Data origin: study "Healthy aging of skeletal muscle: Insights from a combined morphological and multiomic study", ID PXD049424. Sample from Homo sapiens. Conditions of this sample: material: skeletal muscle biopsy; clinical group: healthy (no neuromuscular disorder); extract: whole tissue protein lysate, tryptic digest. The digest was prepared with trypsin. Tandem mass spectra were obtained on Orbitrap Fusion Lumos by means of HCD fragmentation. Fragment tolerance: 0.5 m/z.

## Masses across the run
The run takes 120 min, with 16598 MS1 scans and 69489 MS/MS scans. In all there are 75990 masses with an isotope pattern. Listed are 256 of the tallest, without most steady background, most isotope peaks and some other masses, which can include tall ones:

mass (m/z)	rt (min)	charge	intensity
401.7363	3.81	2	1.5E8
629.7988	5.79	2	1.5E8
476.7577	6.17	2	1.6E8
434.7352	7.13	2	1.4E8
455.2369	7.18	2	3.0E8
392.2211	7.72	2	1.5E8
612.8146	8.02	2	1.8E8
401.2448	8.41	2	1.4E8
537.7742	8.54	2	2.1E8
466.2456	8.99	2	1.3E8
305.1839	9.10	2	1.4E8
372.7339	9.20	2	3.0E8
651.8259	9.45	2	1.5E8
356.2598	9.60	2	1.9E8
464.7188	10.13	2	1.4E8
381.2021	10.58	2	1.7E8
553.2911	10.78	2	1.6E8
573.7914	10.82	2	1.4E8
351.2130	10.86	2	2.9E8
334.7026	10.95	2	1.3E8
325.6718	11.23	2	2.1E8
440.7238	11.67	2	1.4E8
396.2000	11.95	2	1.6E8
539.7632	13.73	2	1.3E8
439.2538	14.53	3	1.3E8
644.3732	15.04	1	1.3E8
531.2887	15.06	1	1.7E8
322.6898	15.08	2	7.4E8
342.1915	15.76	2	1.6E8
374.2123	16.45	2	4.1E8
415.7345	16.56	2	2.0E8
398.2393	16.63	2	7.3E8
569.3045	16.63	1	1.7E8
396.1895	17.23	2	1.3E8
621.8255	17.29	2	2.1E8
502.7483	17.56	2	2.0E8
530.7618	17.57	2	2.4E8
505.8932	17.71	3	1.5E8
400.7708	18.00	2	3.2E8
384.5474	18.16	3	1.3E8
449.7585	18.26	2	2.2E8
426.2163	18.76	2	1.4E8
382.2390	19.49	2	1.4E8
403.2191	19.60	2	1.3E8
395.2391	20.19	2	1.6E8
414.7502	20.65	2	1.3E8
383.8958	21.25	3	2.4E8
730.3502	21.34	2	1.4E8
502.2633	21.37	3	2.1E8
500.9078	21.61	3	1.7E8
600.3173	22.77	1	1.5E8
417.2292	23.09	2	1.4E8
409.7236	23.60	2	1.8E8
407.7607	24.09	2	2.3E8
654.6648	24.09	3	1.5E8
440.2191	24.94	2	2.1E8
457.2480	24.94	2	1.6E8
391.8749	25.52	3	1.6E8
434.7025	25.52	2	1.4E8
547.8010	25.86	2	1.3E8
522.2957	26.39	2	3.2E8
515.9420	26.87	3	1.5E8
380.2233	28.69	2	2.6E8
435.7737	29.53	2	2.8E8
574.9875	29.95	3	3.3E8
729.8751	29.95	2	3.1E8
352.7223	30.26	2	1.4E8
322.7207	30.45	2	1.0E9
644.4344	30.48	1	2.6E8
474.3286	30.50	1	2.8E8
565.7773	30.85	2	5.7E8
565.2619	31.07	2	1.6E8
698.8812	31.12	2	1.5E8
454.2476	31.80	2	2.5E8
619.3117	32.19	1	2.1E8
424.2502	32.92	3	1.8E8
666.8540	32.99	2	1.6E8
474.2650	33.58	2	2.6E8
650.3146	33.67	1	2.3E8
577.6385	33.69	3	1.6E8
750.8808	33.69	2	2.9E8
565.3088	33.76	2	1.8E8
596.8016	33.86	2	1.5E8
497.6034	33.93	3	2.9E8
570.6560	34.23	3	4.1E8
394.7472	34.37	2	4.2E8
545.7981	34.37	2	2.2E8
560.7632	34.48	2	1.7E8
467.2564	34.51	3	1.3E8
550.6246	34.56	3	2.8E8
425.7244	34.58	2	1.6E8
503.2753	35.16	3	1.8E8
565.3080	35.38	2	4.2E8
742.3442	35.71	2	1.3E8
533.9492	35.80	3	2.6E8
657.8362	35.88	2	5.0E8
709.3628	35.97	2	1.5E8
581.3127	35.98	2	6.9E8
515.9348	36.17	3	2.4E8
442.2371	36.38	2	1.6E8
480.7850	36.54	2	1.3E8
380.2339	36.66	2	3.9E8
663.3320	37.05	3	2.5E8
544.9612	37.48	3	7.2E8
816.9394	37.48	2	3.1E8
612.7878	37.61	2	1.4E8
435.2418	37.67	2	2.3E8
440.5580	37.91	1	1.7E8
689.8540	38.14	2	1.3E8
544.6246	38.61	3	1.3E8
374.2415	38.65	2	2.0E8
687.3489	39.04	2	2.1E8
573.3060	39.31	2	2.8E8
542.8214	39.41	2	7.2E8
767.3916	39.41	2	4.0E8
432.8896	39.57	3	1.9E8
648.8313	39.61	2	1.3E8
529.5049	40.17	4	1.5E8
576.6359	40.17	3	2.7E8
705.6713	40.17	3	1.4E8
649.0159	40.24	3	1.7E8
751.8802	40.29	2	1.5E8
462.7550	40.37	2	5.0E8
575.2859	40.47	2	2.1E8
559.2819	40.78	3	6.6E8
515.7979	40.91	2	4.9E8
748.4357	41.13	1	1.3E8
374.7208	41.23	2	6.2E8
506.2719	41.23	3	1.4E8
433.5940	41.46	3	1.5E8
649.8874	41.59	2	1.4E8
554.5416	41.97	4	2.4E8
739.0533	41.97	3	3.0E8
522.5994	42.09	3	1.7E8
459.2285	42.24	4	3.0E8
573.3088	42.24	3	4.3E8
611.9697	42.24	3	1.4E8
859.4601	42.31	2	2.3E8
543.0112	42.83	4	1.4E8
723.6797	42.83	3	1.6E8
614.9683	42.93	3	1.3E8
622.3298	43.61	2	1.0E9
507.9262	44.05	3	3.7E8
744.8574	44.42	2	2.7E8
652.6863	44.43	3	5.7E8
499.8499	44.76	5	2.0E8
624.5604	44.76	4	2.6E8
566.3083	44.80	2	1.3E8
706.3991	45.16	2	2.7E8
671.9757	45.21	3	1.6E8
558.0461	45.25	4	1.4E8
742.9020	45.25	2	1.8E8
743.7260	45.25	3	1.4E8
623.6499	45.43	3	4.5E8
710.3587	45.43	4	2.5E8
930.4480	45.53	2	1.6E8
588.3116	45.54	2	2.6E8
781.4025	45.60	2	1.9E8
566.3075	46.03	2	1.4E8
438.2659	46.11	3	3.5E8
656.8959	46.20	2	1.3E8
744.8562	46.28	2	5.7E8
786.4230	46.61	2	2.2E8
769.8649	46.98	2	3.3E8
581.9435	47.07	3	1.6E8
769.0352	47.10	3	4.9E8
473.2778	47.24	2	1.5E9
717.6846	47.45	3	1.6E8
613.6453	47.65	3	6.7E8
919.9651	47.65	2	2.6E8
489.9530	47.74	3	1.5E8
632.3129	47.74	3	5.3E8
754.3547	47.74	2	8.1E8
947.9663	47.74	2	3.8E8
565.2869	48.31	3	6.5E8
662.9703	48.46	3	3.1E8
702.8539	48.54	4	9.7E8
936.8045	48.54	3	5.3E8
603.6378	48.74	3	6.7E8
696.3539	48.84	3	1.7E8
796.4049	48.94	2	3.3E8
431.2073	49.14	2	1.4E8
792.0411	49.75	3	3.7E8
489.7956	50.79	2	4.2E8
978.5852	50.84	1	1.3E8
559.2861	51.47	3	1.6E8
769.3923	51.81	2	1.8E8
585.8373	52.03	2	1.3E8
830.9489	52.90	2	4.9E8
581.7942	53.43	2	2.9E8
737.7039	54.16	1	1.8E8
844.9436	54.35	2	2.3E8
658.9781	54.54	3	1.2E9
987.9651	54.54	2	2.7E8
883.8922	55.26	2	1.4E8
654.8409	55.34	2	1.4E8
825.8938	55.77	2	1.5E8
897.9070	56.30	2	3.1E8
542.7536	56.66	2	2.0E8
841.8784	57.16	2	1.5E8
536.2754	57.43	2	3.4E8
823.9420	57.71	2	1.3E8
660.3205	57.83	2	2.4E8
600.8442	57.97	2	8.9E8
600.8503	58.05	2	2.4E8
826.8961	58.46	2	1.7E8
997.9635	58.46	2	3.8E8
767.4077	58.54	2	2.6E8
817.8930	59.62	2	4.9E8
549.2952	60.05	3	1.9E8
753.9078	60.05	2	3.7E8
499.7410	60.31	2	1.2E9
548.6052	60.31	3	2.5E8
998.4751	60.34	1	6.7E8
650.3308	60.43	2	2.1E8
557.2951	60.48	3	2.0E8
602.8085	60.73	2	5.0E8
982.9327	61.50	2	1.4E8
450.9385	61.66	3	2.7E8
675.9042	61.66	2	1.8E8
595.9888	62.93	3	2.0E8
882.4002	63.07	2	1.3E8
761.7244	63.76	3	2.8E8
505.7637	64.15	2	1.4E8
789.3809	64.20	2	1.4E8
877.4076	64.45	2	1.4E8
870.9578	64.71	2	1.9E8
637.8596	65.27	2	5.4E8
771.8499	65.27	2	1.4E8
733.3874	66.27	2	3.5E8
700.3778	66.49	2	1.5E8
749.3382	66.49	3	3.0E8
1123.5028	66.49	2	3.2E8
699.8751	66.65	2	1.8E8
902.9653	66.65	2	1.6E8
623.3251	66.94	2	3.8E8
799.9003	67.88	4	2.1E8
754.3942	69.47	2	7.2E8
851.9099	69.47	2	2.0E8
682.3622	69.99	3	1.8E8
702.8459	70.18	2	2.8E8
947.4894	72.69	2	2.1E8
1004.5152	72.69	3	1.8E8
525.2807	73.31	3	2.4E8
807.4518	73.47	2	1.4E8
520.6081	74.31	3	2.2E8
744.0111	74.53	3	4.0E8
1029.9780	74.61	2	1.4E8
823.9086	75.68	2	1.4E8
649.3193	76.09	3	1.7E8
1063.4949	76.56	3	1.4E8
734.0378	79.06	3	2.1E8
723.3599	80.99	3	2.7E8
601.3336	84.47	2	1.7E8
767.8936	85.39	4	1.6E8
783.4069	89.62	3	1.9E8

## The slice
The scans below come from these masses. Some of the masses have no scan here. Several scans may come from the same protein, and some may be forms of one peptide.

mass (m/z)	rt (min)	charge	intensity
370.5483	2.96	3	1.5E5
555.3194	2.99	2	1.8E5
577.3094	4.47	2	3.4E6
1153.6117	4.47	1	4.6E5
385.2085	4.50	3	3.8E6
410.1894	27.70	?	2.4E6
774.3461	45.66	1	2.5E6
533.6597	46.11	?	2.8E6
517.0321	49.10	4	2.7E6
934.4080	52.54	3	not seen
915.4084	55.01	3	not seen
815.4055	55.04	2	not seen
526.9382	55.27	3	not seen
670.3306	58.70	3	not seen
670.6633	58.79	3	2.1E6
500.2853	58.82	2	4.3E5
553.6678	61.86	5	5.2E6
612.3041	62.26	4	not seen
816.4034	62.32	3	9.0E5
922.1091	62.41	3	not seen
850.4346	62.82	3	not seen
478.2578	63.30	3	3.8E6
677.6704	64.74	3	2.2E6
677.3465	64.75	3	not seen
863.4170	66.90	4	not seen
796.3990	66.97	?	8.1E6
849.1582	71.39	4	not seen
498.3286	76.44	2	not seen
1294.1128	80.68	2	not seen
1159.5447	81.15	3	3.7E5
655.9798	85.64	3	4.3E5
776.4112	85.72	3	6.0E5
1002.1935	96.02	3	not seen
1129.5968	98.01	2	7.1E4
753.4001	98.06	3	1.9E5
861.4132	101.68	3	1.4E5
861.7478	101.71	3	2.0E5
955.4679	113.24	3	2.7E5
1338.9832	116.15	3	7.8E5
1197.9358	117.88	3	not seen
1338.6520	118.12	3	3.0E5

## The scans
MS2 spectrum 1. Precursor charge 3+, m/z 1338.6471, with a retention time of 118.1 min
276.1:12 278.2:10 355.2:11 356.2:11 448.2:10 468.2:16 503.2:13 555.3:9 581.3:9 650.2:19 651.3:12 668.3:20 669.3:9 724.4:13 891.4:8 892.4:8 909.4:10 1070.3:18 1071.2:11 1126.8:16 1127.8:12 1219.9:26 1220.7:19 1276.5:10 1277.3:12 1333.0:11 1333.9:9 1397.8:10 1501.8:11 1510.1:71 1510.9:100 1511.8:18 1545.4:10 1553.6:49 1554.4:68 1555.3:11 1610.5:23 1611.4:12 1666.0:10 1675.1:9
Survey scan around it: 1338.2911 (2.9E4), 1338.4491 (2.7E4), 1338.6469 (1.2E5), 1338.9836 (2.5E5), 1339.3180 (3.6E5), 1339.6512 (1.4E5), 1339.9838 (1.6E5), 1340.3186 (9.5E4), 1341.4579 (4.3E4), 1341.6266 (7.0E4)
Top candidate: EEDFM[Oxidation]QLSPQELISVISNDSLNVEKEEAVFEAVMK
Certainty: very likely
Other candidates: none
Source protein: Kelch-like protein 41 (KLHL41, O60662)
Peak identities: y(2) = 278.2, y(4) = 448.2, b(4)-18 = 503.2, b(5)-18 = 650.2, b(5) = 668.3, b(5) 13C = 669.3, y(6) = 724.4, b(7)-18 = 891.4, b(7) = 909.4, y(19)^2 = 1070.3, y(20)^2 = 1126.8, y(22)^2 = 1219.9, y(23)^2 = 1276.5, y(27)^2 = 1510.1, y(28)^2 = 1553.6

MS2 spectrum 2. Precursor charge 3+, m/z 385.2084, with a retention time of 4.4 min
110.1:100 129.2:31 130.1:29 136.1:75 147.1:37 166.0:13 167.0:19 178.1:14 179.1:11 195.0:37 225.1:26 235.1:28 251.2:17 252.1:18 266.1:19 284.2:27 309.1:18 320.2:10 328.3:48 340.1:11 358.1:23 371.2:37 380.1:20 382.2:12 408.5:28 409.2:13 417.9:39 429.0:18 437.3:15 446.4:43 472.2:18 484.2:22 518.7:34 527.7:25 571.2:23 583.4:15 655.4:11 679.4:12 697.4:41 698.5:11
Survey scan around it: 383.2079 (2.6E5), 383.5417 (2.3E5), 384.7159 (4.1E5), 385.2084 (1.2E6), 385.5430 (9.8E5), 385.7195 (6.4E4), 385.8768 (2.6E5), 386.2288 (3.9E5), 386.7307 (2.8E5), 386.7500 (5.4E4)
Top candidate: VYGHNVISHK
Certainty: near certain
Other candidates: none
Source protein: Kelch-like protein 41 (KLHL41, O60662)
Peak identities: immonium H = 110.1, y(1)-18 = 129.2, immonium Y = 136.1, y(1) = 147.1, a(2) = 235.1, y(2)-18 = 266.1, y(2) = 284.2, b(3) = 320.2, y(3) = 371.2, y(7)^2 = 417.9, y(8)-18^2 = 437.3, y(8)^2 = 446.4, y(4) = 484.2, y(9)^2 = 527.7, b(5) = 571.2, y(5) = 583.4, y(6)-18 = 679.4, y(6) = 697.4, y(6) 13C = 698.5

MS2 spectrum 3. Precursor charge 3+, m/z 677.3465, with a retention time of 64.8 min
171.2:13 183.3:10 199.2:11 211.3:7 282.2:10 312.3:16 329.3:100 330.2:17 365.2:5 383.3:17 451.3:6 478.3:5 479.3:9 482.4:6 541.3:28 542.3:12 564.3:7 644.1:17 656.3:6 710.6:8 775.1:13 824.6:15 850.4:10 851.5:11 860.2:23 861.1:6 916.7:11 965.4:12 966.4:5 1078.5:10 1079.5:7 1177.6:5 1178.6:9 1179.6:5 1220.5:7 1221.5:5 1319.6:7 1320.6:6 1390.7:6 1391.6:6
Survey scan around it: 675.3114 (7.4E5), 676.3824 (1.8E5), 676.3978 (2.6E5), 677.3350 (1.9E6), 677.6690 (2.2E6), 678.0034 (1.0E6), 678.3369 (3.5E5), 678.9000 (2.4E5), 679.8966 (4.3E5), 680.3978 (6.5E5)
Top candidate: TPLAVELEVLDGHDPDPGR
Certainty: near certain
Other candidates: none
Source protein: Acyl-coenzyme A thioesterase 2, mitochondrial (ACOT2, P49753) (or a close relative)
Peak identities: a(2) = 171.2, b(2) = 199.2, b(3) = 312.3, y(3) = 329.3, b(4)-18 = 365.2, b(4) = 383.3, b(5) = 482.4, y(5) = 541.3, y(5) 13C = 542.3, y(18)^3 = 644.1, y(6) = 656.3, y(13)^2 = 710.6, y(14)^2 = 775.1, y(15)^2 = 824.6, y(8) = 850.4, b(16)^2 = 851.5, y(16)^2 = 860.2, y(17)^2 = 916.7, y(9) = 965.4, y(9) 13C = 966.4, y(10) = 1078.5, y(10) 13C = 1079.5, y(11) = 1177.6

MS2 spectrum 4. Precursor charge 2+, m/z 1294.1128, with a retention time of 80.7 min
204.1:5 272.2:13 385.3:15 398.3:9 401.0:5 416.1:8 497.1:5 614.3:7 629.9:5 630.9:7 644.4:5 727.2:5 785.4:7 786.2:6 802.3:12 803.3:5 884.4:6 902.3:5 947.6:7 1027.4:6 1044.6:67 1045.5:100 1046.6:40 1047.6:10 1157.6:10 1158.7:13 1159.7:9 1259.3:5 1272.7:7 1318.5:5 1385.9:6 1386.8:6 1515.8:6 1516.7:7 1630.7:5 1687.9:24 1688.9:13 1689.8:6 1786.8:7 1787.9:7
Top candidate: TGAGEVN[Deamidated]GDVGDEDLLPGYLNDIPR
Certainty: long shot
Other candidates: none
Source protein: Kelch-like protein 41 (KLHL41, O60662), if the peptide is right
Peak identities: y(2) = 272.2, y(3) = 385.3, b(5)-18 = 398.3, b(5) = 416.1, b(6)-18 = 497.1, y(5) = 614.3, b(9)-17 = 785.4, b(9) = 802.3, b(9) 13C = 803.3, y(8) = 947.6, y(9) = 1044.6, a(12) = 1045.5, y(10) = 1157.6, y(12) = 1385.9, y(12) 13C = 1386.8, a(16) = 1515.8

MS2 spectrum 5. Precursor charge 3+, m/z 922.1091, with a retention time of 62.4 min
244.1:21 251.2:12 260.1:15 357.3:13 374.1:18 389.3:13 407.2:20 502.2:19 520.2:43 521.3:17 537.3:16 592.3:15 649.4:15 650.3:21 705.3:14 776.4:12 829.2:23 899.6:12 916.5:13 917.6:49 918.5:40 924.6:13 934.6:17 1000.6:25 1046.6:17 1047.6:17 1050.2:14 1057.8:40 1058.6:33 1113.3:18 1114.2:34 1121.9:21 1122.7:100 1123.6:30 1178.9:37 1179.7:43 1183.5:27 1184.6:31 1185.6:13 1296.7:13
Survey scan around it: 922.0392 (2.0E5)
Top candidate: YDKIEDM[Oxidation]AMMTHLHEPGVLYNLK
Certainty: long shot
Other candidates: YDKIEDMAM[Oxidation]MTHLHEPGVLYNLK (long shot); YDKIEDMAMM[Oxidation]THLHEPGVLYNLK (long shot)
Source protein: Myosin-8 (MYH8, P13535)
Peak identities, taking the likeliest candidate: y(2) = 260.1, y(3) = 374.1, b(3) = 407.2, b(4)-18 = 502.2, b(4) = 520.2, b(4) 13C = 521.3, y(4) = 537.3, b(5) = 649.4, y(5) = 650.3, b(18)^2 = 1057.8, b(9) = 1113.3, b(19)^2 or y(19)-18^2 = 1114.2, y(19)^2 = 1122.7, y(20)^2 = 1179.7

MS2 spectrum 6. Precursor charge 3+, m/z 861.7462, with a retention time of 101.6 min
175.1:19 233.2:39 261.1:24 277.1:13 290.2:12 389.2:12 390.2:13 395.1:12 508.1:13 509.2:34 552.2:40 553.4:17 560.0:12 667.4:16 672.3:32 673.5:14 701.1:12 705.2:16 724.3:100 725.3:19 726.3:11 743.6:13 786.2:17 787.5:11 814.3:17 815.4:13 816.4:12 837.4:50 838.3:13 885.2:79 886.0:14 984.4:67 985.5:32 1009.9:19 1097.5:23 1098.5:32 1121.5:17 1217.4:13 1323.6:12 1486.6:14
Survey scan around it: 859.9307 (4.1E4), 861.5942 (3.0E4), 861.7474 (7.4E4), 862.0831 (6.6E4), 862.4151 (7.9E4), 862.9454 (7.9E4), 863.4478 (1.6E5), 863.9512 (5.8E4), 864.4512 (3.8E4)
Top candidate: LFEYGGFPPEANYLFLGDYVDR isolated at M+1
Certainty: likely
Other candidates: LFEYGGFPPEAN[Deamidated]YLFLGDYVDR (long shot)
Source protein: Serine/threonine-protein phosphatase PP1-beta catalytic subunit (PPP1CB, P62140)
Peak identities, taking the likeliest candidate: y(1) = 175.1, a(2) = 233.2, b(2) = 261.1, y(2) = 290.2, y(3) = 389.2, b(3) = 390.2, y(4) = 552.2, y(4) 13C = 553.4, y(5) or b(6) = 667.4, y(6) = 724.3, y(6) 13C = 725.3, b(13)^2 = 743.6, b(7) = 814.3, y(7) = 837.4, y(7) 13C = 838.3, y(15)^2 = 885.2, y(8) = 984.4, y(8) 13C = 985.5, y(9) = 1097.5

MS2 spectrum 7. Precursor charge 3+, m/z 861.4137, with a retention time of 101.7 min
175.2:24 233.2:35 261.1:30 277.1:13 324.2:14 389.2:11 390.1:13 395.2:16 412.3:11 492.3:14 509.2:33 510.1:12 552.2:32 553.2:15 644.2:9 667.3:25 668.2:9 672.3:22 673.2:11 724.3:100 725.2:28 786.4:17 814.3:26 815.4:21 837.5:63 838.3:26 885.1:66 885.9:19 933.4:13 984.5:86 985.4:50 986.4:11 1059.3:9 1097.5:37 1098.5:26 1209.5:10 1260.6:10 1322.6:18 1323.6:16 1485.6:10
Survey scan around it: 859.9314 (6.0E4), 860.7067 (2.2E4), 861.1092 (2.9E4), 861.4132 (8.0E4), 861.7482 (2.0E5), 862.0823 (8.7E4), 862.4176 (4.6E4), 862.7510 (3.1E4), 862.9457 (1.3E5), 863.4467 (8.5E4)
Top candidate: LFEYGGFPPEANYLFLGDYVDR
Certainty: near certain
Other candidates: none
Source protein: Serine/threonine-protein phosphatase PP1-beta catalytic subunit (PPP1CB, P62140)
Peak identities: y(1) = 175.2, a(2) = 233.2, b(2) = 261.1, b(4)^2 or y(4)^2 = 277.1, y(3) = 389.2, b(3) = 390.1, y(4) = 552.2, y(5) or b(6) = 667.3, y(6) = 724.3, y(6) 13C = 725.2, a(7) = 786.4, b(7) = 814.3, y(7) = 837.5, y(7) 13C = 838.3, y(15)^2 = 885.1, y(8) = 984.5, y(8) 13C = 985.4, y(9) = 1097.5, y(9) 13C = 1098.5, y(10) = 1260.6, b(12) = 1322.6, b(12) 13C = 1323.6, b(13) = 1485.6

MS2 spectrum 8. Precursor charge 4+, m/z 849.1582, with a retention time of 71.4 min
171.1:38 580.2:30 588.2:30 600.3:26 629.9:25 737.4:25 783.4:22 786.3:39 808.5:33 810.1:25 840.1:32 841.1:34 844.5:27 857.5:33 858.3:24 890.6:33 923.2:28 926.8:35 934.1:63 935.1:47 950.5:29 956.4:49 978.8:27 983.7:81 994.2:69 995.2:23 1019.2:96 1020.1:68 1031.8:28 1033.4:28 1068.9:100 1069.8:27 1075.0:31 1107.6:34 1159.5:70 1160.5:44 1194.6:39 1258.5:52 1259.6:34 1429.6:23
Top candidate: ANEFHDVNCEVVAVSVDSHFSHLAWINTPR
Certainty: near certain
Other candidates: none
Source protein: Thioredoxin-dependent peroxide reductase, mitochondrial (PRDX3, P30048)
Peak identities: b(10)^2 = 580.2, y(5) = 600.3, b(11)^2 = 629.9, y(13)^2 = 783.4, y(6) = 786.3, y(14)^2 = 841.1, y(7) = 857.5, y(15)^2 = 890.6, y(16)^2 = 934.1, y(17)^2 = 983.7, y(18)^2 = 1019.2, y(19)^2 = 1068.9, y(9) = 1107.6, b(10) = 1159.5, b(10) 13C = 1160.5, y(10) = 1194.6, b(11) = 1258.5, b(11) 13C = 1259.6

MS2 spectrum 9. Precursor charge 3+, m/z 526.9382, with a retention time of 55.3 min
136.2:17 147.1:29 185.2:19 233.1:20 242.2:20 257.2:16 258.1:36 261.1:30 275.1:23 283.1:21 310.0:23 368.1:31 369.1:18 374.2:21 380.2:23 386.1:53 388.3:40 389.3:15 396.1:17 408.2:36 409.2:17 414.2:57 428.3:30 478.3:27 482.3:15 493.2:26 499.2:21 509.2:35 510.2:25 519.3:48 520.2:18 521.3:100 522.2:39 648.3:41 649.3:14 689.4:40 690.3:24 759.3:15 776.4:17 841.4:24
Top candidate: IPYFPANQEMLQK
Certainty: near certain
Other candidates: none
Source protein: Adenylosuccinate synthetase isozyme 1 (ADSS1, Q8N142)
Peak identities: immonium Y = 136.2, y(1) = 147.1, y(2)-18 = 257.2, y(2)-17 = 258.1, y(2) = 275.1, b(3) = 374.2, y(3) = 388.3, y(3) 13C = 389.3, a(4) = 493.2, y(4) = 519.3, y(4) 13C = 520.2, y(5) = 648.3, y(5) 13C = 649.3, b(6) = 689.4, y(6) = 776.4

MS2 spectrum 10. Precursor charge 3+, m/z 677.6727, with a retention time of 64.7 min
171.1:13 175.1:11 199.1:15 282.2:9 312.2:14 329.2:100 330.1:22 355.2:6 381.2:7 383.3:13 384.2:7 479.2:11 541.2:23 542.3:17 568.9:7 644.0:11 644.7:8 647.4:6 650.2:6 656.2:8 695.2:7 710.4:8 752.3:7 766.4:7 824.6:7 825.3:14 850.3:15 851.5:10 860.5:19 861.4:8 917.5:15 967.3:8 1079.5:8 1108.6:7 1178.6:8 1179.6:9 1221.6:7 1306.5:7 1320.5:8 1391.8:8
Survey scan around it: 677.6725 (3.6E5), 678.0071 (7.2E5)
Top candidate: no peptide assigned

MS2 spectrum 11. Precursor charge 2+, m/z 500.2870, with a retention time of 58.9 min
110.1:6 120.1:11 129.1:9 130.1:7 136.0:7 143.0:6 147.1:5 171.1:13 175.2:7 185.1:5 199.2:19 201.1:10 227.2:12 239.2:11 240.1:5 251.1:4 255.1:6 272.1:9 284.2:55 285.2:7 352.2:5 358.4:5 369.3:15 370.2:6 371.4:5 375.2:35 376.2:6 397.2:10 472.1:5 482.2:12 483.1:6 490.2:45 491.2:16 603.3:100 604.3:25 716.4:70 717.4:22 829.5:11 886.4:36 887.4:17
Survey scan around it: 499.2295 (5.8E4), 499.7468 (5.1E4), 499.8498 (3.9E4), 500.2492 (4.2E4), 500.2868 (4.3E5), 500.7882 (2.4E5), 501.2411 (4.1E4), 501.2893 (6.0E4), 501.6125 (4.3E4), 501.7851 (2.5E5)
Top candidate: LGLLLDCPR
Certainty: near certain
Other candidates: none
Source protein: Kelch-like protein 41 (KLHL41, O60662)
Peak identities: a(2) = 143.0, b(2) = 171.1, y(1) = 175.2, y(2)-17 = 255.1, y(2) = 272.1, b(3) = 284.2, a(4) = 369.3, y(3) = 375.2, y(3) 13C = 376.2, b(4) = 397.2, y(4)-18 = 472.1, y(4) = 490.2, y(5) = 603.3, y(5) 13C = 604.3, y(6) = 716.4, y(6) 13C = 717.4, y(7) = 829.5, y(8) = 886.4, y(8) 13C = 887.4

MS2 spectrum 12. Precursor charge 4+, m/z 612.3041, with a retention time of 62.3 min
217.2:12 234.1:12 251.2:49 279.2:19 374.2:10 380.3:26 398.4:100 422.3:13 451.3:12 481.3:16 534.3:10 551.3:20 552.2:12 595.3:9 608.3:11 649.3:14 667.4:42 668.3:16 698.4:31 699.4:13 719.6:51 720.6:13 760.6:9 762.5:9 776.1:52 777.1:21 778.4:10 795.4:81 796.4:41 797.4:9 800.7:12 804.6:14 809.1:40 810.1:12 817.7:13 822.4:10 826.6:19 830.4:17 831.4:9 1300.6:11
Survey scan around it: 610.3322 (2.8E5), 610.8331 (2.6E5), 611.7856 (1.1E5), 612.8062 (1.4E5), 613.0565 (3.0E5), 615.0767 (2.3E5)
Top candidate: LHEATDYPWRPALTPFEFQK
Certainty: very likely
Other candidates: none
Source protein: Laminin subunit gamma-1 (LAMC1, P11047)
Peak identities: b(2) = 251.2, b(3) = 380.3, y(6)^2 = 398.4, y(3) = 422.3, b(4) = 451.3, b(5)-18 or y(4)-17 = 534.3, y(4) = 551.3, b(6)-18 = 649.3, y(11)^2 or b(6) = 667.4, y(5) = 698.4, y(5) 13C = 699.4, b(12)^2 = 719.6, y(12)^2 = 760.6, b(13)^2 = 776.1, y(6)-17 or y(19)^3 = 778.4, y(6) = 795.4, y(6) 13C = 796.4, y(13)^2 = 809.1, b(14)-18^2 = 817.7, b(14)^2 = 826.6, b(7) = 830.4, b(7) 13C = 831.4

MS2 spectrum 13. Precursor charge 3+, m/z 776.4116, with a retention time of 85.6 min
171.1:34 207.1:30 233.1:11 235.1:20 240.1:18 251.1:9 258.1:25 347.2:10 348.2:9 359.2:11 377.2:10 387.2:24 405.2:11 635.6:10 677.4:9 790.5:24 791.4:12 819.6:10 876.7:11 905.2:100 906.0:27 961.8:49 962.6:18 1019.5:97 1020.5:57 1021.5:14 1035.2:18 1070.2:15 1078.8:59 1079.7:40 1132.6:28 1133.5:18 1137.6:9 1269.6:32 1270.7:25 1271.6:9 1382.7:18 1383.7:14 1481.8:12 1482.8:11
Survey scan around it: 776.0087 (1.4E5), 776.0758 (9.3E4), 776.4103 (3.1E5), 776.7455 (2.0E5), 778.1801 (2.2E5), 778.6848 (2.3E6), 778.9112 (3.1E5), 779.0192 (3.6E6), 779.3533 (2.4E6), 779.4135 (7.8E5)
Top candidate: AVSFIGN[Deamidated]GVVIHLPGLFEEAEK
Certainty: likely
Other candidates: none
Source protein: Adenylosuccinate synthetase isozyme 1 (ADSS1, Q8N142), if the peptide is right
Peak identities: b(2) = 171.1, b(3)-18 = 240.1, b(3) = 258.1, y(3) = 347.2, b(4)-18 = 387.2, b(4) = 405.2, y(11)^2 = 635.6, y(15)^2 = 819.6, y(16)^2 = 876.7, y(17)^2 = 905.2, y(18)^2 = 961.8, y(9) = 1019.5, y(9) 13C = 1020.5, y(20)-18^2 = 1070.2, y(20)^2 = 1078.8, y(10) = 1132.6, y(10) 13C = 1133.5, y(11) = 1269.6, y(11) 13C = 1270.7, y(12) = 1382.7, y(12) 13C = 1383.7, y(13) = 1481.8, y(13) 13C = 1482.8

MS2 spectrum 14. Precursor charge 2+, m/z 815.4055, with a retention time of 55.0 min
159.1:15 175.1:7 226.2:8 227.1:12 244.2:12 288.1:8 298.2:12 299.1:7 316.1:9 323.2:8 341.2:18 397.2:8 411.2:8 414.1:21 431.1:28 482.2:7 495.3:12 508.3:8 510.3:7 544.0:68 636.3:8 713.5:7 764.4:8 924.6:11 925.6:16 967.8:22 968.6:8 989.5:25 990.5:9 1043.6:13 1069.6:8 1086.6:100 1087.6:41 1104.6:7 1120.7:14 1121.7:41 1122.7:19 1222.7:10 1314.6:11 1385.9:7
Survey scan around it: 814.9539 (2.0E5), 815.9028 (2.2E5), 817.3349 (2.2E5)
Top candidate: WEDLPPQAQNYIR
Certainty: near certain
Other candidates: none
Source protein: Adenylosuccinate synthetase isozyme 1 (ADSS1, Q8N142)
Peak identities: y(1) = 175.1, b(2)-18 = 298.2, b(2) = 316.1, b(3)-17 = 414.1, b(3) = 431.1, y(8)^2 = 495.3, y(9)^2 = 544.0, y(12)-18^2 = 713.5, y(6) = 764.4, y(8) = 989.5, y(8) 13C = 990.5, y(9)-17 = 1069.6, y(9) = 1086.6, y(9) 13C = 1087.6, y(11) = 1314.6

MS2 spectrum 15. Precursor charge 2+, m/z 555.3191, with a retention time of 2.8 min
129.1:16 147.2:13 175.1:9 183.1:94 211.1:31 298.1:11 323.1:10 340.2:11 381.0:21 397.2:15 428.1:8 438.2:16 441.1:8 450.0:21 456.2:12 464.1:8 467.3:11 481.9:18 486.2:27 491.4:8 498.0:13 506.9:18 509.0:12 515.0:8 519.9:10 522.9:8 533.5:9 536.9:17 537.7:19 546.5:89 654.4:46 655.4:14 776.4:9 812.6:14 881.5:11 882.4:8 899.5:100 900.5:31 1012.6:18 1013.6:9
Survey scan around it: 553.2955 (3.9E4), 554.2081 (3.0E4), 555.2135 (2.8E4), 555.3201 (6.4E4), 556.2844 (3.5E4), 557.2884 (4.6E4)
Top candidate: PLSGTPAPNKK
Certainty: near certain
Other candidates: none
Source protein: Myozenin-1 (MYOZ1, Q9NP98)
Peak identities: y(1)-18 = 129.1, y(1) = 147.2, a(2) = 183.1, b(2) = 211.1, b(3) = 298.1, b(5)-18 = 438.2, b(5) = 456.2, y(4) = 486.2, y(10)^2 = 506.9, parent-18^2 = 546.5, y(6) = 654.4, y(6) 13C = 655.4, y(8) = 812.6, y(9)-18 = 881.5, y(9) = 899.5, y(9) 13C = 900.5, y(10) = 1012.6, y(10) 13C = 1013.6

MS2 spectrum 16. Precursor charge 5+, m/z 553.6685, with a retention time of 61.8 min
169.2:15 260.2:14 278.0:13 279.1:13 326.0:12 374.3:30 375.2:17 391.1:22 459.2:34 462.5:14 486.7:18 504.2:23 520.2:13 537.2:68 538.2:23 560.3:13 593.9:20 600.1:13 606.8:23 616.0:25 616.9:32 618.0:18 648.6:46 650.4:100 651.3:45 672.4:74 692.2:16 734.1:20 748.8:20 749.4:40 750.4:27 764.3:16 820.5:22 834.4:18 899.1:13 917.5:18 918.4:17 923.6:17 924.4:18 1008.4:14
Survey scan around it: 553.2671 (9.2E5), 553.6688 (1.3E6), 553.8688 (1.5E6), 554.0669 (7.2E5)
Top candidate: YDKIEDMAMM[Oxidation]THLHEPGVLYNLK
Certainty: toss-up
Other candidates: YDKIEDMAM[Oxidation]MTHLHEPGVLYNLK (long shot); YDKIEDM[Oxidation]AMMTHLHEPGVLYNLK (long shot)
Source protein: Myosin-8 (MYH8, P13535)
Peak identities, taking the likeliest candidate: y(2) = 260.2, b(2) = 279.1, y(5)^2 = 326.0, y(3) = 374.3, b(4) = 520.2, y(4) = 537.2, y(4) 13C = 538.2, y(5) = 650.4, y(5) 13C = 651.3, y(6) = 749.4, b(6) = 764.3, y(14)^2 = 834.4, b(17)^2 = 1008.4

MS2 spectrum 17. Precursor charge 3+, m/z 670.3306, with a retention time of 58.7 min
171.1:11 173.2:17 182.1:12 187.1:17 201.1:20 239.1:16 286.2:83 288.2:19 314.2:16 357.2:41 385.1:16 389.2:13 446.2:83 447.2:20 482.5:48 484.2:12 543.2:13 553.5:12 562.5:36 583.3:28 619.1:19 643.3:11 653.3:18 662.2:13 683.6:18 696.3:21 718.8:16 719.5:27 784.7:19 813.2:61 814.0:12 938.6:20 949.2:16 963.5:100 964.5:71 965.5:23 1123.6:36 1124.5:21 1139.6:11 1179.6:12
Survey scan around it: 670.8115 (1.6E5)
Top candidate: LGDVGMAELC[Carbamidomethyl]PGLLHPSSR
Certainty: very likely
Other candidates: none
Source protein: Ribonuclease inhibitor (RNH1, P13489)
Peak identities: b(2) = 171.1, b(3) = 286.2, a(4) = 357.2, b(4) = 385.1, y(4) = 446.2, y(4) 13C = 447.2, y(9)^2 = 482.5, y(10)-18^2 = 553.5, y(10)^2 = 562.5, y(5) = 583.3, y(11)^2 = 619.1, y(12)^2 = 683.6, y(6) = 696.3, y(13)^2 = 718.8, y(14)^2 = 784.7, y(15)^2 = 813.2, y(9) = 963.5, y(9) 13C = 964.5, y(10) = 1123.6, y(10) 13C = 1124.5

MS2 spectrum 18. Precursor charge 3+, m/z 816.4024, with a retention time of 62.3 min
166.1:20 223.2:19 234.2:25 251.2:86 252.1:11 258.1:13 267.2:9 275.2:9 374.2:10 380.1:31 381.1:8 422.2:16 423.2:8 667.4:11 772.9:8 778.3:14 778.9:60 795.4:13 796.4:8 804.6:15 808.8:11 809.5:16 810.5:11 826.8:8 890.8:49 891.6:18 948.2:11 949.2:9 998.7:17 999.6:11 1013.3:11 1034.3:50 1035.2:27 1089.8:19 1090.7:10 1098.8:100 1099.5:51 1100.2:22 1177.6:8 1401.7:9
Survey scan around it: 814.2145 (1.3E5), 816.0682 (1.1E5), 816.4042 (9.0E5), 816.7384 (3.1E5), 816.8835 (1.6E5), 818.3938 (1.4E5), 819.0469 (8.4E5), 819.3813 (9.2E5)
Top candidate: LHEATDYPWRPALTPFEFQK isolated at M+1
Certainty: long shot
Other candidates: none
Source protein: Laminin subunit gamma-1 (LAMC1, P11047), if the peptide is right
Peak identities: a(2) = 223.2, b(2) = 251.2, y(2)-17 = 258.1, y(2) = 275.2, b(3) = 380.1, b(3) 13C = 381.1, y(3) = 422.2, b(6) or y(11)^2 = 667.4, y(19)-17^3 = 772.9, y(6)-17 or y(19)^3 = 778.3, y(6) = 795.4, y(6) 13C = 796.4, y(13)^2 = 808.8, b(14)^2 = 826.8, y(14)^2 = 890.8, y(15)^2 = 948.2, y(16)^2 = 998.7, b(17)^2 = 1013.3, y(17)^2 = 1034.3, y(18)^2 = 1098.8, y(10) = 1177.6

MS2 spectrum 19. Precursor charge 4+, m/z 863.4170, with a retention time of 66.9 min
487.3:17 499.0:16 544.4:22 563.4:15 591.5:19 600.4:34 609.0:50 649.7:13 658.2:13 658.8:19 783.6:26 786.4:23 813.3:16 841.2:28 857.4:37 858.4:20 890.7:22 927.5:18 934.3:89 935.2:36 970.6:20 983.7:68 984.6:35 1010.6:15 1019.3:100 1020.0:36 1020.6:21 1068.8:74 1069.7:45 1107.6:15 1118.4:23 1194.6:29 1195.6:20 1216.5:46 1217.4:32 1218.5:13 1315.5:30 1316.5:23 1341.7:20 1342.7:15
Against scan 8, the neutral mass is about 57.04 Da heavier. Recurring here: that scan's y(10), y(13)^2, y(14)^2, y(15)^2, y(16)^2, y(17)^2, y(18)^2 and y(19)^2. Shifted by that mass, divided by the ion's charge: scan 8's b(10) to 1216.5, b(10)^2 to 609.0, b(11) to 1315.5, b(11)^2 to 658.2.
Top candidate: ANEFHDVNC[Carbamidomethyl]EVVAVSVDSHFSHLAWINTPR
Certainty: near certain
Other candidates: none
Source protein: Thioredoxin-dependent peroxide reductase, mitochondrial (PRDX3, P30048)
Peak identities: y(4) = 487.3, b(9)^2 = 544.4, y(5) = 600.4, b(10)^2 = 609.0, b(11)^2 = 658.2, y(13)^2 = 783.6, y(6) = 786.4, b(7) = 813.3, y(14)^2 = 841.2, y(7) = 857.4, y(7) 13C = 858.4, y(15)^2 = 890.7, b(8) = 927.5, y(16)^2 = 934.3, y(8) = 970.6, y(17)^2 = 983.7, y(18)^2 = 1019.3, y(19)^2 = 1068.8, y(9) = 1107.6, y(20)^2 = 1118.4, y(10) = 1194.6, y(10) 13C = 1195.6, b(10) = 1216.5, b(10) 13C = 1217.4, b(11) = 1315.5, b(11) 13C = 1316.5, y(11) = 1341.7, y(11) 13C = 1342.7

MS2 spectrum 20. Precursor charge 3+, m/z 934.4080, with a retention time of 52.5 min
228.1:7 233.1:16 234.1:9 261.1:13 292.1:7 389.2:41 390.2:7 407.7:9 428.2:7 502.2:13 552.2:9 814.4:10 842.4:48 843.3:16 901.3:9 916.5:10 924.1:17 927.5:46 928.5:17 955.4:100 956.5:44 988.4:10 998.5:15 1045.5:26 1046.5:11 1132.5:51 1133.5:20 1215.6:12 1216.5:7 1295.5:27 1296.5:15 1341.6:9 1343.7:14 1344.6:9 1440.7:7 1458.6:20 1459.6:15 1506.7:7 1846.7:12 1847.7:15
Top candidate: TREDGPWIPYQYYSGSC[Carbamidomethyl]ENTYSK
Certainty: near certain
Other candidates: none
Source protein: Laminin subunit gamma-1 (LAMC1, P11047)
Peak identities: y(2) = 234.1, b(4) = 502.2, a(7) = 814.4, b(7) = 842.4, b(7) 13C = 843.3, y(7) = 901.3, y(15)^2 = 924.1, a(8) = 927.5, b(8) = 955.4, b(8) 13C = 956.5, y(8) = 988.4, y(9) = 1045.5, y(9) 13C = 1046.5, y(10) = 1132.5, y(10) 13C = 1133.5, b(10) = 1215.6, b(10) 13C = 1216.5, y(11) = 1295.5, y(11) 13C = 1296.5, y(22)-18^2 = 1341.6, b(11) = 1343.7, b(11) 13C = 1344.6, y(12)-18 = 1440.7, y(12) = 1458.6, y(12) 13C = 1459.6, b(12) = 1506.7, y(15) = 1846.7, y(15) 13C = 1847.7

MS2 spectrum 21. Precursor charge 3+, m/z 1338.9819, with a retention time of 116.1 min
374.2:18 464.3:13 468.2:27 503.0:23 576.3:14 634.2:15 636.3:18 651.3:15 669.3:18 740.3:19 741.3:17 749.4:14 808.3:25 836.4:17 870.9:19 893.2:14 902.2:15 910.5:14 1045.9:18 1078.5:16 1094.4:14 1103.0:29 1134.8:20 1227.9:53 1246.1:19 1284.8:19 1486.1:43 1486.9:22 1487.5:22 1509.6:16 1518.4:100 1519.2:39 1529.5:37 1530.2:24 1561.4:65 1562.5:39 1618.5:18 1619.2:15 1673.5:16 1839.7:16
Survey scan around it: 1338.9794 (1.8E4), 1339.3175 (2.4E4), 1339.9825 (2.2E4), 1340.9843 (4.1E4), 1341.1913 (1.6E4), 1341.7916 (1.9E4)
Top candidate: EEDFMQLSPQELISVISNDSLN[Deamidated]VEKEEAVFEAVM[Oxidation]K
Certainty: toss-up
Other candidates: EEDFMQLSPQELISVISN[Deamidated]DSLNVEKEEAVFEAVM[Oxidation]K (long shot)
Source protein: Kelch-like protein 41 (KLHL41, O60662), if the peptide is right
Peak identities, taking the likeliest candidate: b(3) = 374.2, y(4) = 464.3, y(5)-17 = 576.3, b(5)-18 = 634.2, y(6) = 740.3, b(7) = 893.2, y(8) = 910.5, y(19)^2 = 1078.5, y(22)^2 = 1227.9, b(22)^2 = 1246.1, y(23)^2 = 1284.8, y(27)^2 = 1518.4, y(28)^2 = 1561.4, y(29)^2 = 1618.5, y(30)-18^2 = 1673.5, y(16) = 1839.7

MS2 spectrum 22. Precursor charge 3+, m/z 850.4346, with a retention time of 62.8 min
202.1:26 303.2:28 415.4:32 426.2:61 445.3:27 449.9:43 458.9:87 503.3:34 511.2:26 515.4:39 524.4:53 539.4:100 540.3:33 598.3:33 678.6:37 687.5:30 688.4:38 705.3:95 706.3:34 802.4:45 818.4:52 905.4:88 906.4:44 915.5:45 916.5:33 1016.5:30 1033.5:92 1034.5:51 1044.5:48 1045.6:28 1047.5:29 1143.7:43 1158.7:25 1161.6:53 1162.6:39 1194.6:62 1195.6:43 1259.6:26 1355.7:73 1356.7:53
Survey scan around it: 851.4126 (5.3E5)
Top candidate: NLAHQHQSMFPTLEIDIEGQLK
Certainty: very likely
Other candidates: none
Source protein: Adenylosuccinate synthetase isozyme 1 (ADSS1, Q8N142)
Peak identities: b(7)^2 = 415.4, y(4) = 445.3, b(8)^2 = 458.9, b(9)^2 = 524.4, y(12)^2 = 678.6, y(6) = 687.5, y(18)^3 = 705.3, y(7) = 802.4, b(14)^2 = 818.4, y(8) = 915.5, y(9) = 1044.5, y(9) 13C = 1045.6, b(9) = 1047.5, y(20)^2 = 1161.6, b(10) = 1194.6, b(10) 13C = 1195.6, y(12) = 1355.7, y(12) 13C = 1356.7

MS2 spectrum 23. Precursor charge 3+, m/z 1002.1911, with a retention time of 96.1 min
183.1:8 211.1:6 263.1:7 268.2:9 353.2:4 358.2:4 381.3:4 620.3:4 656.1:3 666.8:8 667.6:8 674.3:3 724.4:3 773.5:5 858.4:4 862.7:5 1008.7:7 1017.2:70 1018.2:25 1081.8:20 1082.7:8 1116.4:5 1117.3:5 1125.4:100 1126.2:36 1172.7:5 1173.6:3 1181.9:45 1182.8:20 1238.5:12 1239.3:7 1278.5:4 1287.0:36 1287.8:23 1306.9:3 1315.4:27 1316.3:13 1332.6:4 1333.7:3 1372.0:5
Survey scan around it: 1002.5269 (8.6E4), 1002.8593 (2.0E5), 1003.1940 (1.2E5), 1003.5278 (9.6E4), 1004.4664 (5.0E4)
Top candidate: FDLGPLLSEPLVLYN[Deamidated]QNLSNRPSFNR
Certainty: toss-up
Other candidates: FDLGPLLSEPLVLYNQNLSN[Deamidated]RPSFNR (long shot); FDLGPLLSEPLVLYNQN[Deamidated]LSNRPSFNR (long shot); FDLGPLLSEPLVLYNQ[Deamidated]NLSNRPSFNR (long shot)
Source protein: Myozenin-1 (MYOZ1, Q9NP98)
Peak identities, taking the likeliest candidate: b(2) = 263.1, b(3)-18 = 358.2, y(5) = 620.3, y(11)^2 = 666.8, y(12)^2 = 724.4, y(22)^3 = 858.4, y(14)^2 = 862.7, y(17)^2 = 1017.2, y(18)^2 = 1081.8, y(19)^2 = 1125.4, y(20)-18^2 = 1172.7, y(20)^2 = 1181.9, y(21)^2 = 1238.5, y(22)^2 = 1287.0, y(23)^2 = 1315.4, y(11) = 1332.6, y(11) 13C = 1333.7, y(24)^2 = 1372.0

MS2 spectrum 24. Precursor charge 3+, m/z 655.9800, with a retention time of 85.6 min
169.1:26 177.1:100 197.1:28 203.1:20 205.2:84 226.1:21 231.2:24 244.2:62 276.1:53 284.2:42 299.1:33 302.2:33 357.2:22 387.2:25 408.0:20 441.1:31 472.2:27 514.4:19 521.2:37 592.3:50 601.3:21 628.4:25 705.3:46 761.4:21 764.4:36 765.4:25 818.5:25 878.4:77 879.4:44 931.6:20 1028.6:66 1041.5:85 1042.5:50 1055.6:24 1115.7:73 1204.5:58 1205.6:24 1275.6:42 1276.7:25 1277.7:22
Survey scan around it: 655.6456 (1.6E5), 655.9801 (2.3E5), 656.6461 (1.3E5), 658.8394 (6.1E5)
Top candidate: GFAVMALAYYN[Deamidated]YEDLPK
Certainty: likely
Other candidates: GFAVMALAYYNYEDLPK isolated at M+1 (long shot)
Source protein: Acyl-coenzyme A thioesterase 2, mitochondrial (ACOT2, P49753) (or a close relative)
Peak identities, taking the likeliest candidate: a(2) = 177.1, b(2) = 205.2, y(2)-18 = 226.1, y(2) = 244.2, b(3) = 276.1, y(3) = 357.2, y(4) = 472.2, y(5) = 601.3, b(8) = 761.4, y(6) = 764.4, y(7) = 879.4

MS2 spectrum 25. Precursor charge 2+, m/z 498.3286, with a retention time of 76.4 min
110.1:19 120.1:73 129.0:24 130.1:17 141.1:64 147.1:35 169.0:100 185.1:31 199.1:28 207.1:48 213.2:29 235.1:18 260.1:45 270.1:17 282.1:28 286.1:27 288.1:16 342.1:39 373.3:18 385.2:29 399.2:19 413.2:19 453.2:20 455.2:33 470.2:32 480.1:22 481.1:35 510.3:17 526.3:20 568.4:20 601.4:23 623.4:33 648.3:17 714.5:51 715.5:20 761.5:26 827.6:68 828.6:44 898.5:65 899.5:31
Top candidate: PAILDLIIK
Certainty: near certain
Other candidates: none
Source protein: Kelch-like protein 41 (KLHL41, O60662)
Peak identities: y(1)-18 = 129.0, a(2) = 141.1, y(1) = 147.1, b(2) = 169.0, y(2) = 260.1, b(3) = 282.1, y(3) = 373.3, b(5) = 510.3, y(5) = 601.4, b(6) = 623.4, y(6) = 714.5, y(6) 13C = 715.5, y(7) = 827.6, y(7) 13C = 828.6, y(8) = 898.5, y(8) 13C = 899.5

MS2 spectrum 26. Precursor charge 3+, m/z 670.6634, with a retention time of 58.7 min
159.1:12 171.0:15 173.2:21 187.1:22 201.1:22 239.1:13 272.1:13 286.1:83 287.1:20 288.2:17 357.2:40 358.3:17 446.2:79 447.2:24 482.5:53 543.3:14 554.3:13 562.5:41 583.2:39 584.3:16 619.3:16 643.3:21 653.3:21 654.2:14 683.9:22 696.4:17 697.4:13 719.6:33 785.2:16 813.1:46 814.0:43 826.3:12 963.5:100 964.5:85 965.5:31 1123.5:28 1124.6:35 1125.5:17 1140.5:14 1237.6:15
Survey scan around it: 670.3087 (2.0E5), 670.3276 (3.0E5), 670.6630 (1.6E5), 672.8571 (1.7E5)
Top candidate: not identified

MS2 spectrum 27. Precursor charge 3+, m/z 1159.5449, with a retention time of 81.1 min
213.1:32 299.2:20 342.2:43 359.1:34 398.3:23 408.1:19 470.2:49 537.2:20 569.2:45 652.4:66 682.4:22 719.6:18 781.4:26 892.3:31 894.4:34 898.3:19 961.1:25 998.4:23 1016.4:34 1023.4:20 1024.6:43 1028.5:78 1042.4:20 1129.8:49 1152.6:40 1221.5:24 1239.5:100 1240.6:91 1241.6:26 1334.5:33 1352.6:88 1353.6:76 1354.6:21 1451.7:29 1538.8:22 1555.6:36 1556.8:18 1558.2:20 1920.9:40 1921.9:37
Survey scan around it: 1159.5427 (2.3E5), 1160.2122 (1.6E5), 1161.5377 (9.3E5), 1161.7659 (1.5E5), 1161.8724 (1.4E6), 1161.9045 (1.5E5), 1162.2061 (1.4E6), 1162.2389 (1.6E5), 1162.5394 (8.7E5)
Top candidate: SAGTVELDDQIQANLPDEQVLSEEEIDENFK isolated at M+1
Certainty: likely
Other candidates: SAGTVELDDQIQ[Deamidated]ANLPDEQVLSEEEIDENFK (long shot); SAGTVELDDQIQAN[Deamidated]LPDEQVLSEEEIDENFK (long shot)
Source protein: Calpain-1 catalytic subunit (CAPN1, P07384)
Peak identities, taking the likeliest candidate: b(4)-18 = 299.2, b(5)-18 = 398.3, y(3) = 408.1, y(4) = 537.2, y(5) = 652.4, y(7) = 894.4, y(16)^2 = 961.1, b(10)-18 = 998.4, b(10) = 1016.4, y(8) = 1023.4, y(9) = 1152.6, y(10)-18 or y(21)-18^2 = 1221.5, y(10) = 1239.5, y(10) 13C = 1240.6, y(11) = 1352.6, y(11) 13C = 1353.6, y(12) = 1451.7, b(15) = 1555.6, b(15) 13C = 1556.8, y(16) = 1920.9, y(16) 13C = 1921.9

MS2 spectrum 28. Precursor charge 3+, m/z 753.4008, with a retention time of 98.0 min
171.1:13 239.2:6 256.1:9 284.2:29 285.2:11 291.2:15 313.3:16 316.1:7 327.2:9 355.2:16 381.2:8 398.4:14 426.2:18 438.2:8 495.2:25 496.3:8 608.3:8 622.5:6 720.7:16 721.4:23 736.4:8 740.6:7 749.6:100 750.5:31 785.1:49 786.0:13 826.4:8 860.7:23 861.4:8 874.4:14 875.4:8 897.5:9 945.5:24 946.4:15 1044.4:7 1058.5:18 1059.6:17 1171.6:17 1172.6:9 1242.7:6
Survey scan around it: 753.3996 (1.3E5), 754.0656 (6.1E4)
Top candidate: GLIAAIC[Trioxidation]AGPTALLAHEIGFGSK
Certainty: very likely
Other candidates: none
Source protein: Parkinson disease protein 7 (PARK7, Q99497)
Peak identities: b(2) = 171.1, y(5)-18^2 = 239.2, a(3) = 256.1, b(3) = 284.2, y(3) = 291.2, a(4) = 327.2, b(4) = 355.2, b(8)^2 = 381.2, b(5) = 426.2, y(4) = 438.2, y(5) = 495.2, y(5) 13C = 496.3, y(6) = 608.3, y(14)^2 = 720.7, y(15)-18^2 = 740.6, y(15)^2 = 749.6, y(16)^2 = 785.1, b(17)^2 = 826.4, y(17)^2 = 860.7, y(8) = 874.4, y(8) 13C = 875.4, b(10)-18 = 897.5, y(9) = 945.5, y(9) 13C = 946.4, y(21)^2 = 1044.4, y(10) = 1058.5, y(11) = 1171.6, y(11) 13C = 1172.6, y(12) = 1242.7

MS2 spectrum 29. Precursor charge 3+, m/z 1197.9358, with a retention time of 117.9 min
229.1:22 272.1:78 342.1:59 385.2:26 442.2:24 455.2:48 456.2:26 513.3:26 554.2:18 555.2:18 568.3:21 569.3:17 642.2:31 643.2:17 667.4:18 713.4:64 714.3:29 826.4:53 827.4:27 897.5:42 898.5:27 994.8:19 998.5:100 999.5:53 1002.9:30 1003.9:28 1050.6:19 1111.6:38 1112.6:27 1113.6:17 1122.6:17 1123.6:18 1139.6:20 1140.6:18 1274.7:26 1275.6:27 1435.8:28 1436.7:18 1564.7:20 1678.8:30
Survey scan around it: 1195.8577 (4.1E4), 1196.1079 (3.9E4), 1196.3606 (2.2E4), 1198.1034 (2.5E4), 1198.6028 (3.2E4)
Top candidate: DLILLVNDTAAVAYDPTENEC[Carbamidomethyl]YLTALAEQIPR
Certainty: near certain
Other candidates: none
Source protein: Kelch-like protein 41 (KLHL41, O60662)
Peak identities: b(2) = 229.1, y(2) = 272.1, b(3) = 342.1, y(3) = 385.2, b(4) = 455.2, y(4) = 513.3, b(5) = 568.3, y(5) = 642.2, y(5) 13C = 643.2, b(6) = 667.4, y(6) = 713.4, y(6) 13C = 714.3, y(7) = 826.4, y(7) 13C = 827.4, y(8) = 897.5, y(8) 13C = 898.5, y(9) = 998.5, y(9) 13C = 999.5, y(17)^2 = 1002.9, b(10)-18 = 1050.6, y(10) = 1111.6, y(10) 13C = 1112.6, b(11)-17 = 1122.6, b(11) = 1139.6, b(11) 13C = 1140.6, y(11) = 1274.7

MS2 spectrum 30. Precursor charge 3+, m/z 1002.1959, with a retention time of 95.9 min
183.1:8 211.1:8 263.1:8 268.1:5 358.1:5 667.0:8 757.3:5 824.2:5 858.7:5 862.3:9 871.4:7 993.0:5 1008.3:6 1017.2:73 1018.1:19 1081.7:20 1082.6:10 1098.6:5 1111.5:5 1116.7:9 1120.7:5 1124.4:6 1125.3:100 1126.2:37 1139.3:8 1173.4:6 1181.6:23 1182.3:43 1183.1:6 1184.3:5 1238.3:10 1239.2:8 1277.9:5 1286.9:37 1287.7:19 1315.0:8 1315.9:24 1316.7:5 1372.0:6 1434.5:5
Top candidate: FDLGPLLSEPLVLYN[Deamidated]QNLSNRPSFNR
Certainty: toss-up
Other candidates: FDLGPLLSEPLVLYNQNLSN[Deamidated]RPSFNR (long shot); FDLGPLLSEPLVLYNQN[Deamidated]LSNRPSFNR (long shot); FDLGPLLSEPLVLYNQNLSNRPSFN[Deamidated]R (long shot)
Source protein: Myozenin-1 (MYOZ1, Q9NP98), if the peptide is right
Peak identities, taking the likeliest candidate: b(2) = 263.1, b(3)-18 = 358.1, y(11)^2 = 667.0, y(14)^2 = 862.3, y(17)^2 = 1017.2, y(18)^2 = 1081.7, y(19)^2 = 1125.3, y(20)^2 = 1181.6, y(21)^2 = 1238.3, y(22)-18^2 = 1277.9, y(22)^2 = 1286.9, y(23)^2 = 1315.0, y(24)^2 = 1372.0

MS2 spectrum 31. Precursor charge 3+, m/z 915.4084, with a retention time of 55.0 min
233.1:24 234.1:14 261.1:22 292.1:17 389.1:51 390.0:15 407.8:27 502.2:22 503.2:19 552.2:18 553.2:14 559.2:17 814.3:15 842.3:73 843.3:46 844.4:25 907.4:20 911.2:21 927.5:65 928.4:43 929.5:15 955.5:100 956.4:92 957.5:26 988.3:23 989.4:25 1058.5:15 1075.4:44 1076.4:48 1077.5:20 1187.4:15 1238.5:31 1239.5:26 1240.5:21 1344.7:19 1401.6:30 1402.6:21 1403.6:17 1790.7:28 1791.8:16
Compared with scan 20, the neutral mass is about 57.00 Da lighter. The peaks in common include scan 20's b(4), b(7) and b(8). Shifted by that mass: that scan's y(7) to 844.4, y(9) to 988.3, y(10) to 1075.4, y(11) to 1238.5, y(12) to 1401.6.
Top candidate: TREDGPWIPYQYYSGSCENTYSK
Certainty: near certain
Other candidates: none
Source protein: Laminin subunit gamma-1 (LAMC1, P11047)
Peak identities: b(4) = 502.2, b(5) = 559.2, a(7) = 814.3, b(7) = 842.3, b(7) 13C = 843.3, y(7) = 844.4, b(15)^2 = 907.4, a(8) = 927.5, b(8) = 955.5, y(9) = 988.3, y(10) = 1075.4, y(11) = 1238.5, y(11) 13C = 1239.5, y(12) = 1401.6, y(12) 13C = 1402.6

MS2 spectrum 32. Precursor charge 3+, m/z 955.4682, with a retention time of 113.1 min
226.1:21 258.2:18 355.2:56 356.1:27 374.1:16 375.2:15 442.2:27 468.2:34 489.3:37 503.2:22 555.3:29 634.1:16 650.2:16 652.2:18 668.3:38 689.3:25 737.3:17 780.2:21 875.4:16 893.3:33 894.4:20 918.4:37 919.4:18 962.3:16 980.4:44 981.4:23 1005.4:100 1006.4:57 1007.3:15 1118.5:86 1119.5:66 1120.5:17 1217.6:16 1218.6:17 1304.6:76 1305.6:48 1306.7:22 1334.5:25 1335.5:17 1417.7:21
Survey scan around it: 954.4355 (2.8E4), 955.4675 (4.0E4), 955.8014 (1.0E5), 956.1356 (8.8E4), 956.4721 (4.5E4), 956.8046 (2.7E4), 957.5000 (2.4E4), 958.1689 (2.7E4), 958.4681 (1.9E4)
Top candidate: EEDFMQLSPQELISVISNDSLNVEK
Certainty: near certain
Other candidates: none
Source protein: Kelch-like protein 41 (KLHL41, O60662)
Peak identities: y(2)-18 = 258.2, b(3) = 374.1, y(3) = 375.2, y(4) = 489.3, b(4)-18 or y(9)^2 = 503.2, b(5)-18 = 634.1, b(5) = 652.2, y(6) = 689.3, b(6) = 780.2, b(7)-18 = 875.4, b(7) = 893.3, y(8) = 918.4, y(8) 13C = 919.4, b(8)-18 = 962.3, b(8) = 980.4, b(8) 13C = 981.4, y(9) = 1005.4, y(9) 13C = 1006.4, y(10) = 1118.5, y(10) 13C = 1119.5, y(11) = 1217.6, y(12) = 1304.6, y(12) 13C = 1305.6, b(11) = 1334.5, b(11) 13C = 1335.5, y(13) = 1417.7

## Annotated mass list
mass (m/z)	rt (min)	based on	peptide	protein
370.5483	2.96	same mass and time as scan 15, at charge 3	PLSGTPAPNKK	MYOZ1
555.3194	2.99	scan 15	PLSGTPAPNKK	MYOZ1
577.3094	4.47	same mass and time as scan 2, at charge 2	VYGHNVISHK	KLHL41
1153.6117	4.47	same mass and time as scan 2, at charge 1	VYGHNVISHK	KLHL41
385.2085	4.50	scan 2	VYGHNVISHK	KLHL41
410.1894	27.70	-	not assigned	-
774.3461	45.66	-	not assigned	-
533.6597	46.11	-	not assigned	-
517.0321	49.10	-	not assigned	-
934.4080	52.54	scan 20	TREDGPWIPYQYYSGSC[Carbamidomethyl]ENTYSK	LAMC1
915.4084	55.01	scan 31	TREDGPWIPYQYYSGSCENTYSK	LAMC1
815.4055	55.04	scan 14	WEDLPPQAQNYIR	ADSS1
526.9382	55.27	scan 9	IPYFPANQEMLQK	ADSS1
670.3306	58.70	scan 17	LGDVGMAELC[Carbamidomethyl]PGLLHPSSR	RNH1
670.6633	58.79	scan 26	not assigned	-
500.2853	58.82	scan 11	LGLLLDCPR	KLHL41
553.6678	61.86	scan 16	YDKIEDMAMM[Oxidation]THLHEPGVLYNLK (site uncertain)	MYH8
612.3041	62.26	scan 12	LHEATDYPWRPALTPFEFQK	LAMC1
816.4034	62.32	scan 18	LHEATDYPWRPALTPFEFQK isolated at M+1 (only a guess)	LAMC1, if the peptide is right
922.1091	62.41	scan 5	YDKIEDM[Oxidation]AMMTHLHEPGVLYNLK (site uncertain)	MYH8
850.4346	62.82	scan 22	NLAHQHQSMFPTLEIDIEGQLK	ADSS1
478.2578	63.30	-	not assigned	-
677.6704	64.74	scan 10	not assigned	-
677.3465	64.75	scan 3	TPLAVELEVLDGHDPDPGR	ACOT2 (or a close relative)
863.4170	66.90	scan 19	ANEFHDVNC[Carbamidomethyl]EVVAVSVDSHFSHLAWINTPR	PRDX3
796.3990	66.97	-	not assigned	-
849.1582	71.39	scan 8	ANEFHDVNCEVVAVSVDSHFSHLAWINTPR	PRDX3
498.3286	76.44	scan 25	PAILDLIIK	KLHL41
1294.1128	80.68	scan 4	TGAGEVN[Deamidated]GDVGDEDLLPGYLNDIPR (only a guess)	KLHL41, if the peptide is right
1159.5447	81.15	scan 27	SAGTVELDDQIQANLPDEQVLSEEEIDENFK isolated at M+1 (modification uncertain)	CAPN1
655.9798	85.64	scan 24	GFAVMALAYYN[Deamidated]YEDLPK (uncertain)	ACOT2 (or a close relative)
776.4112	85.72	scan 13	AVSFIGN[Deamidated]GVVIHLPGLFEEAEK (uncertain)	ADSS1, if the peptide is right
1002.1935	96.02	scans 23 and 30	FDLGPLLSEPLVLYN[Deamidated]QNLSNRPSFNR (site uncertain)	MYOZ1
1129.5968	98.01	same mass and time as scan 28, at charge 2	GLIAAIC[Trioxidation]AGPTALLAHEIGFGSK	PARK7
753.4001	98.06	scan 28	GLIAAIC[Trioxidation]AGPTALLAHEIGFGSK	PARK7
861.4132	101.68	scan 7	LFEYGGFPPEANYLFLGDYVDR	PPP1CB
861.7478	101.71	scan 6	LFEYGGFPPEANYLFLGDYVDR isolated at M+1 (uncertain)	PPP1CB
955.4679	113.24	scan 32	EEDFMQLSPQELISVISNDSLNVEK	KLHL41
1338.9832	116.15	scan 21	EEDFMQLSPQELISVISNDSLN[Deamidated]VEKEEAVFEAVM[Oxidation]K (only a guess)	KLHL41, if the peptide is right
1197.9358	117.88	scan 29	DLILLVNDTAAVAYDPTENEC[Carbamidomethyl]YLTALAEQIPR	KLHL41
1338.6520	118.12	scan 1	EEDFM[Oxidation]QLSPQELISVISNDSLNVEKEEAVFEAVMK	KLHL41

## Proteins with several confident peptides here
- Scans 1, 2, 11, 25, 29 and 32: 6 peptides of Kelch-like protein 41 (KLHL41, O60662). These scans cover residues 81-89, 141-149, 168-202, 304-335 and 437-446 of its 606 residues. Scans 4 and 21 may belong here too.
- Scans 3 and 24: 2 peptides of Acyl-coenzyme A thioesterase 2, mitochondrial (ACOT2, P49753). These scans cover residues 162-180 and 244-260 of its 483 residues. Each could also come from a close relative.
- Scans 9, 14 and 22: 3 peptides of Adenylosuccinate synthetase isozyme 1 (ADSS1, Q8N142). These scans cover residues 198-219, 386-398 and 419-431 of its 457 residues. Scan 13 may belong here too.
- Scans 12, 20 and 31: 2 peptides of Laminin subunit gamma-1 (LAMC1, P11047). These scans cover residues 166-188 and 627-646 of its 1609 residues. Scan 18 may belong here too.
- Scans 15 and 23: 2 peptides of Myozenin-1 (MYOZ1, Q9NP98). These scans cover residues 2-12 and 245-270 of its 299 residues. Scan 30 may belong here too.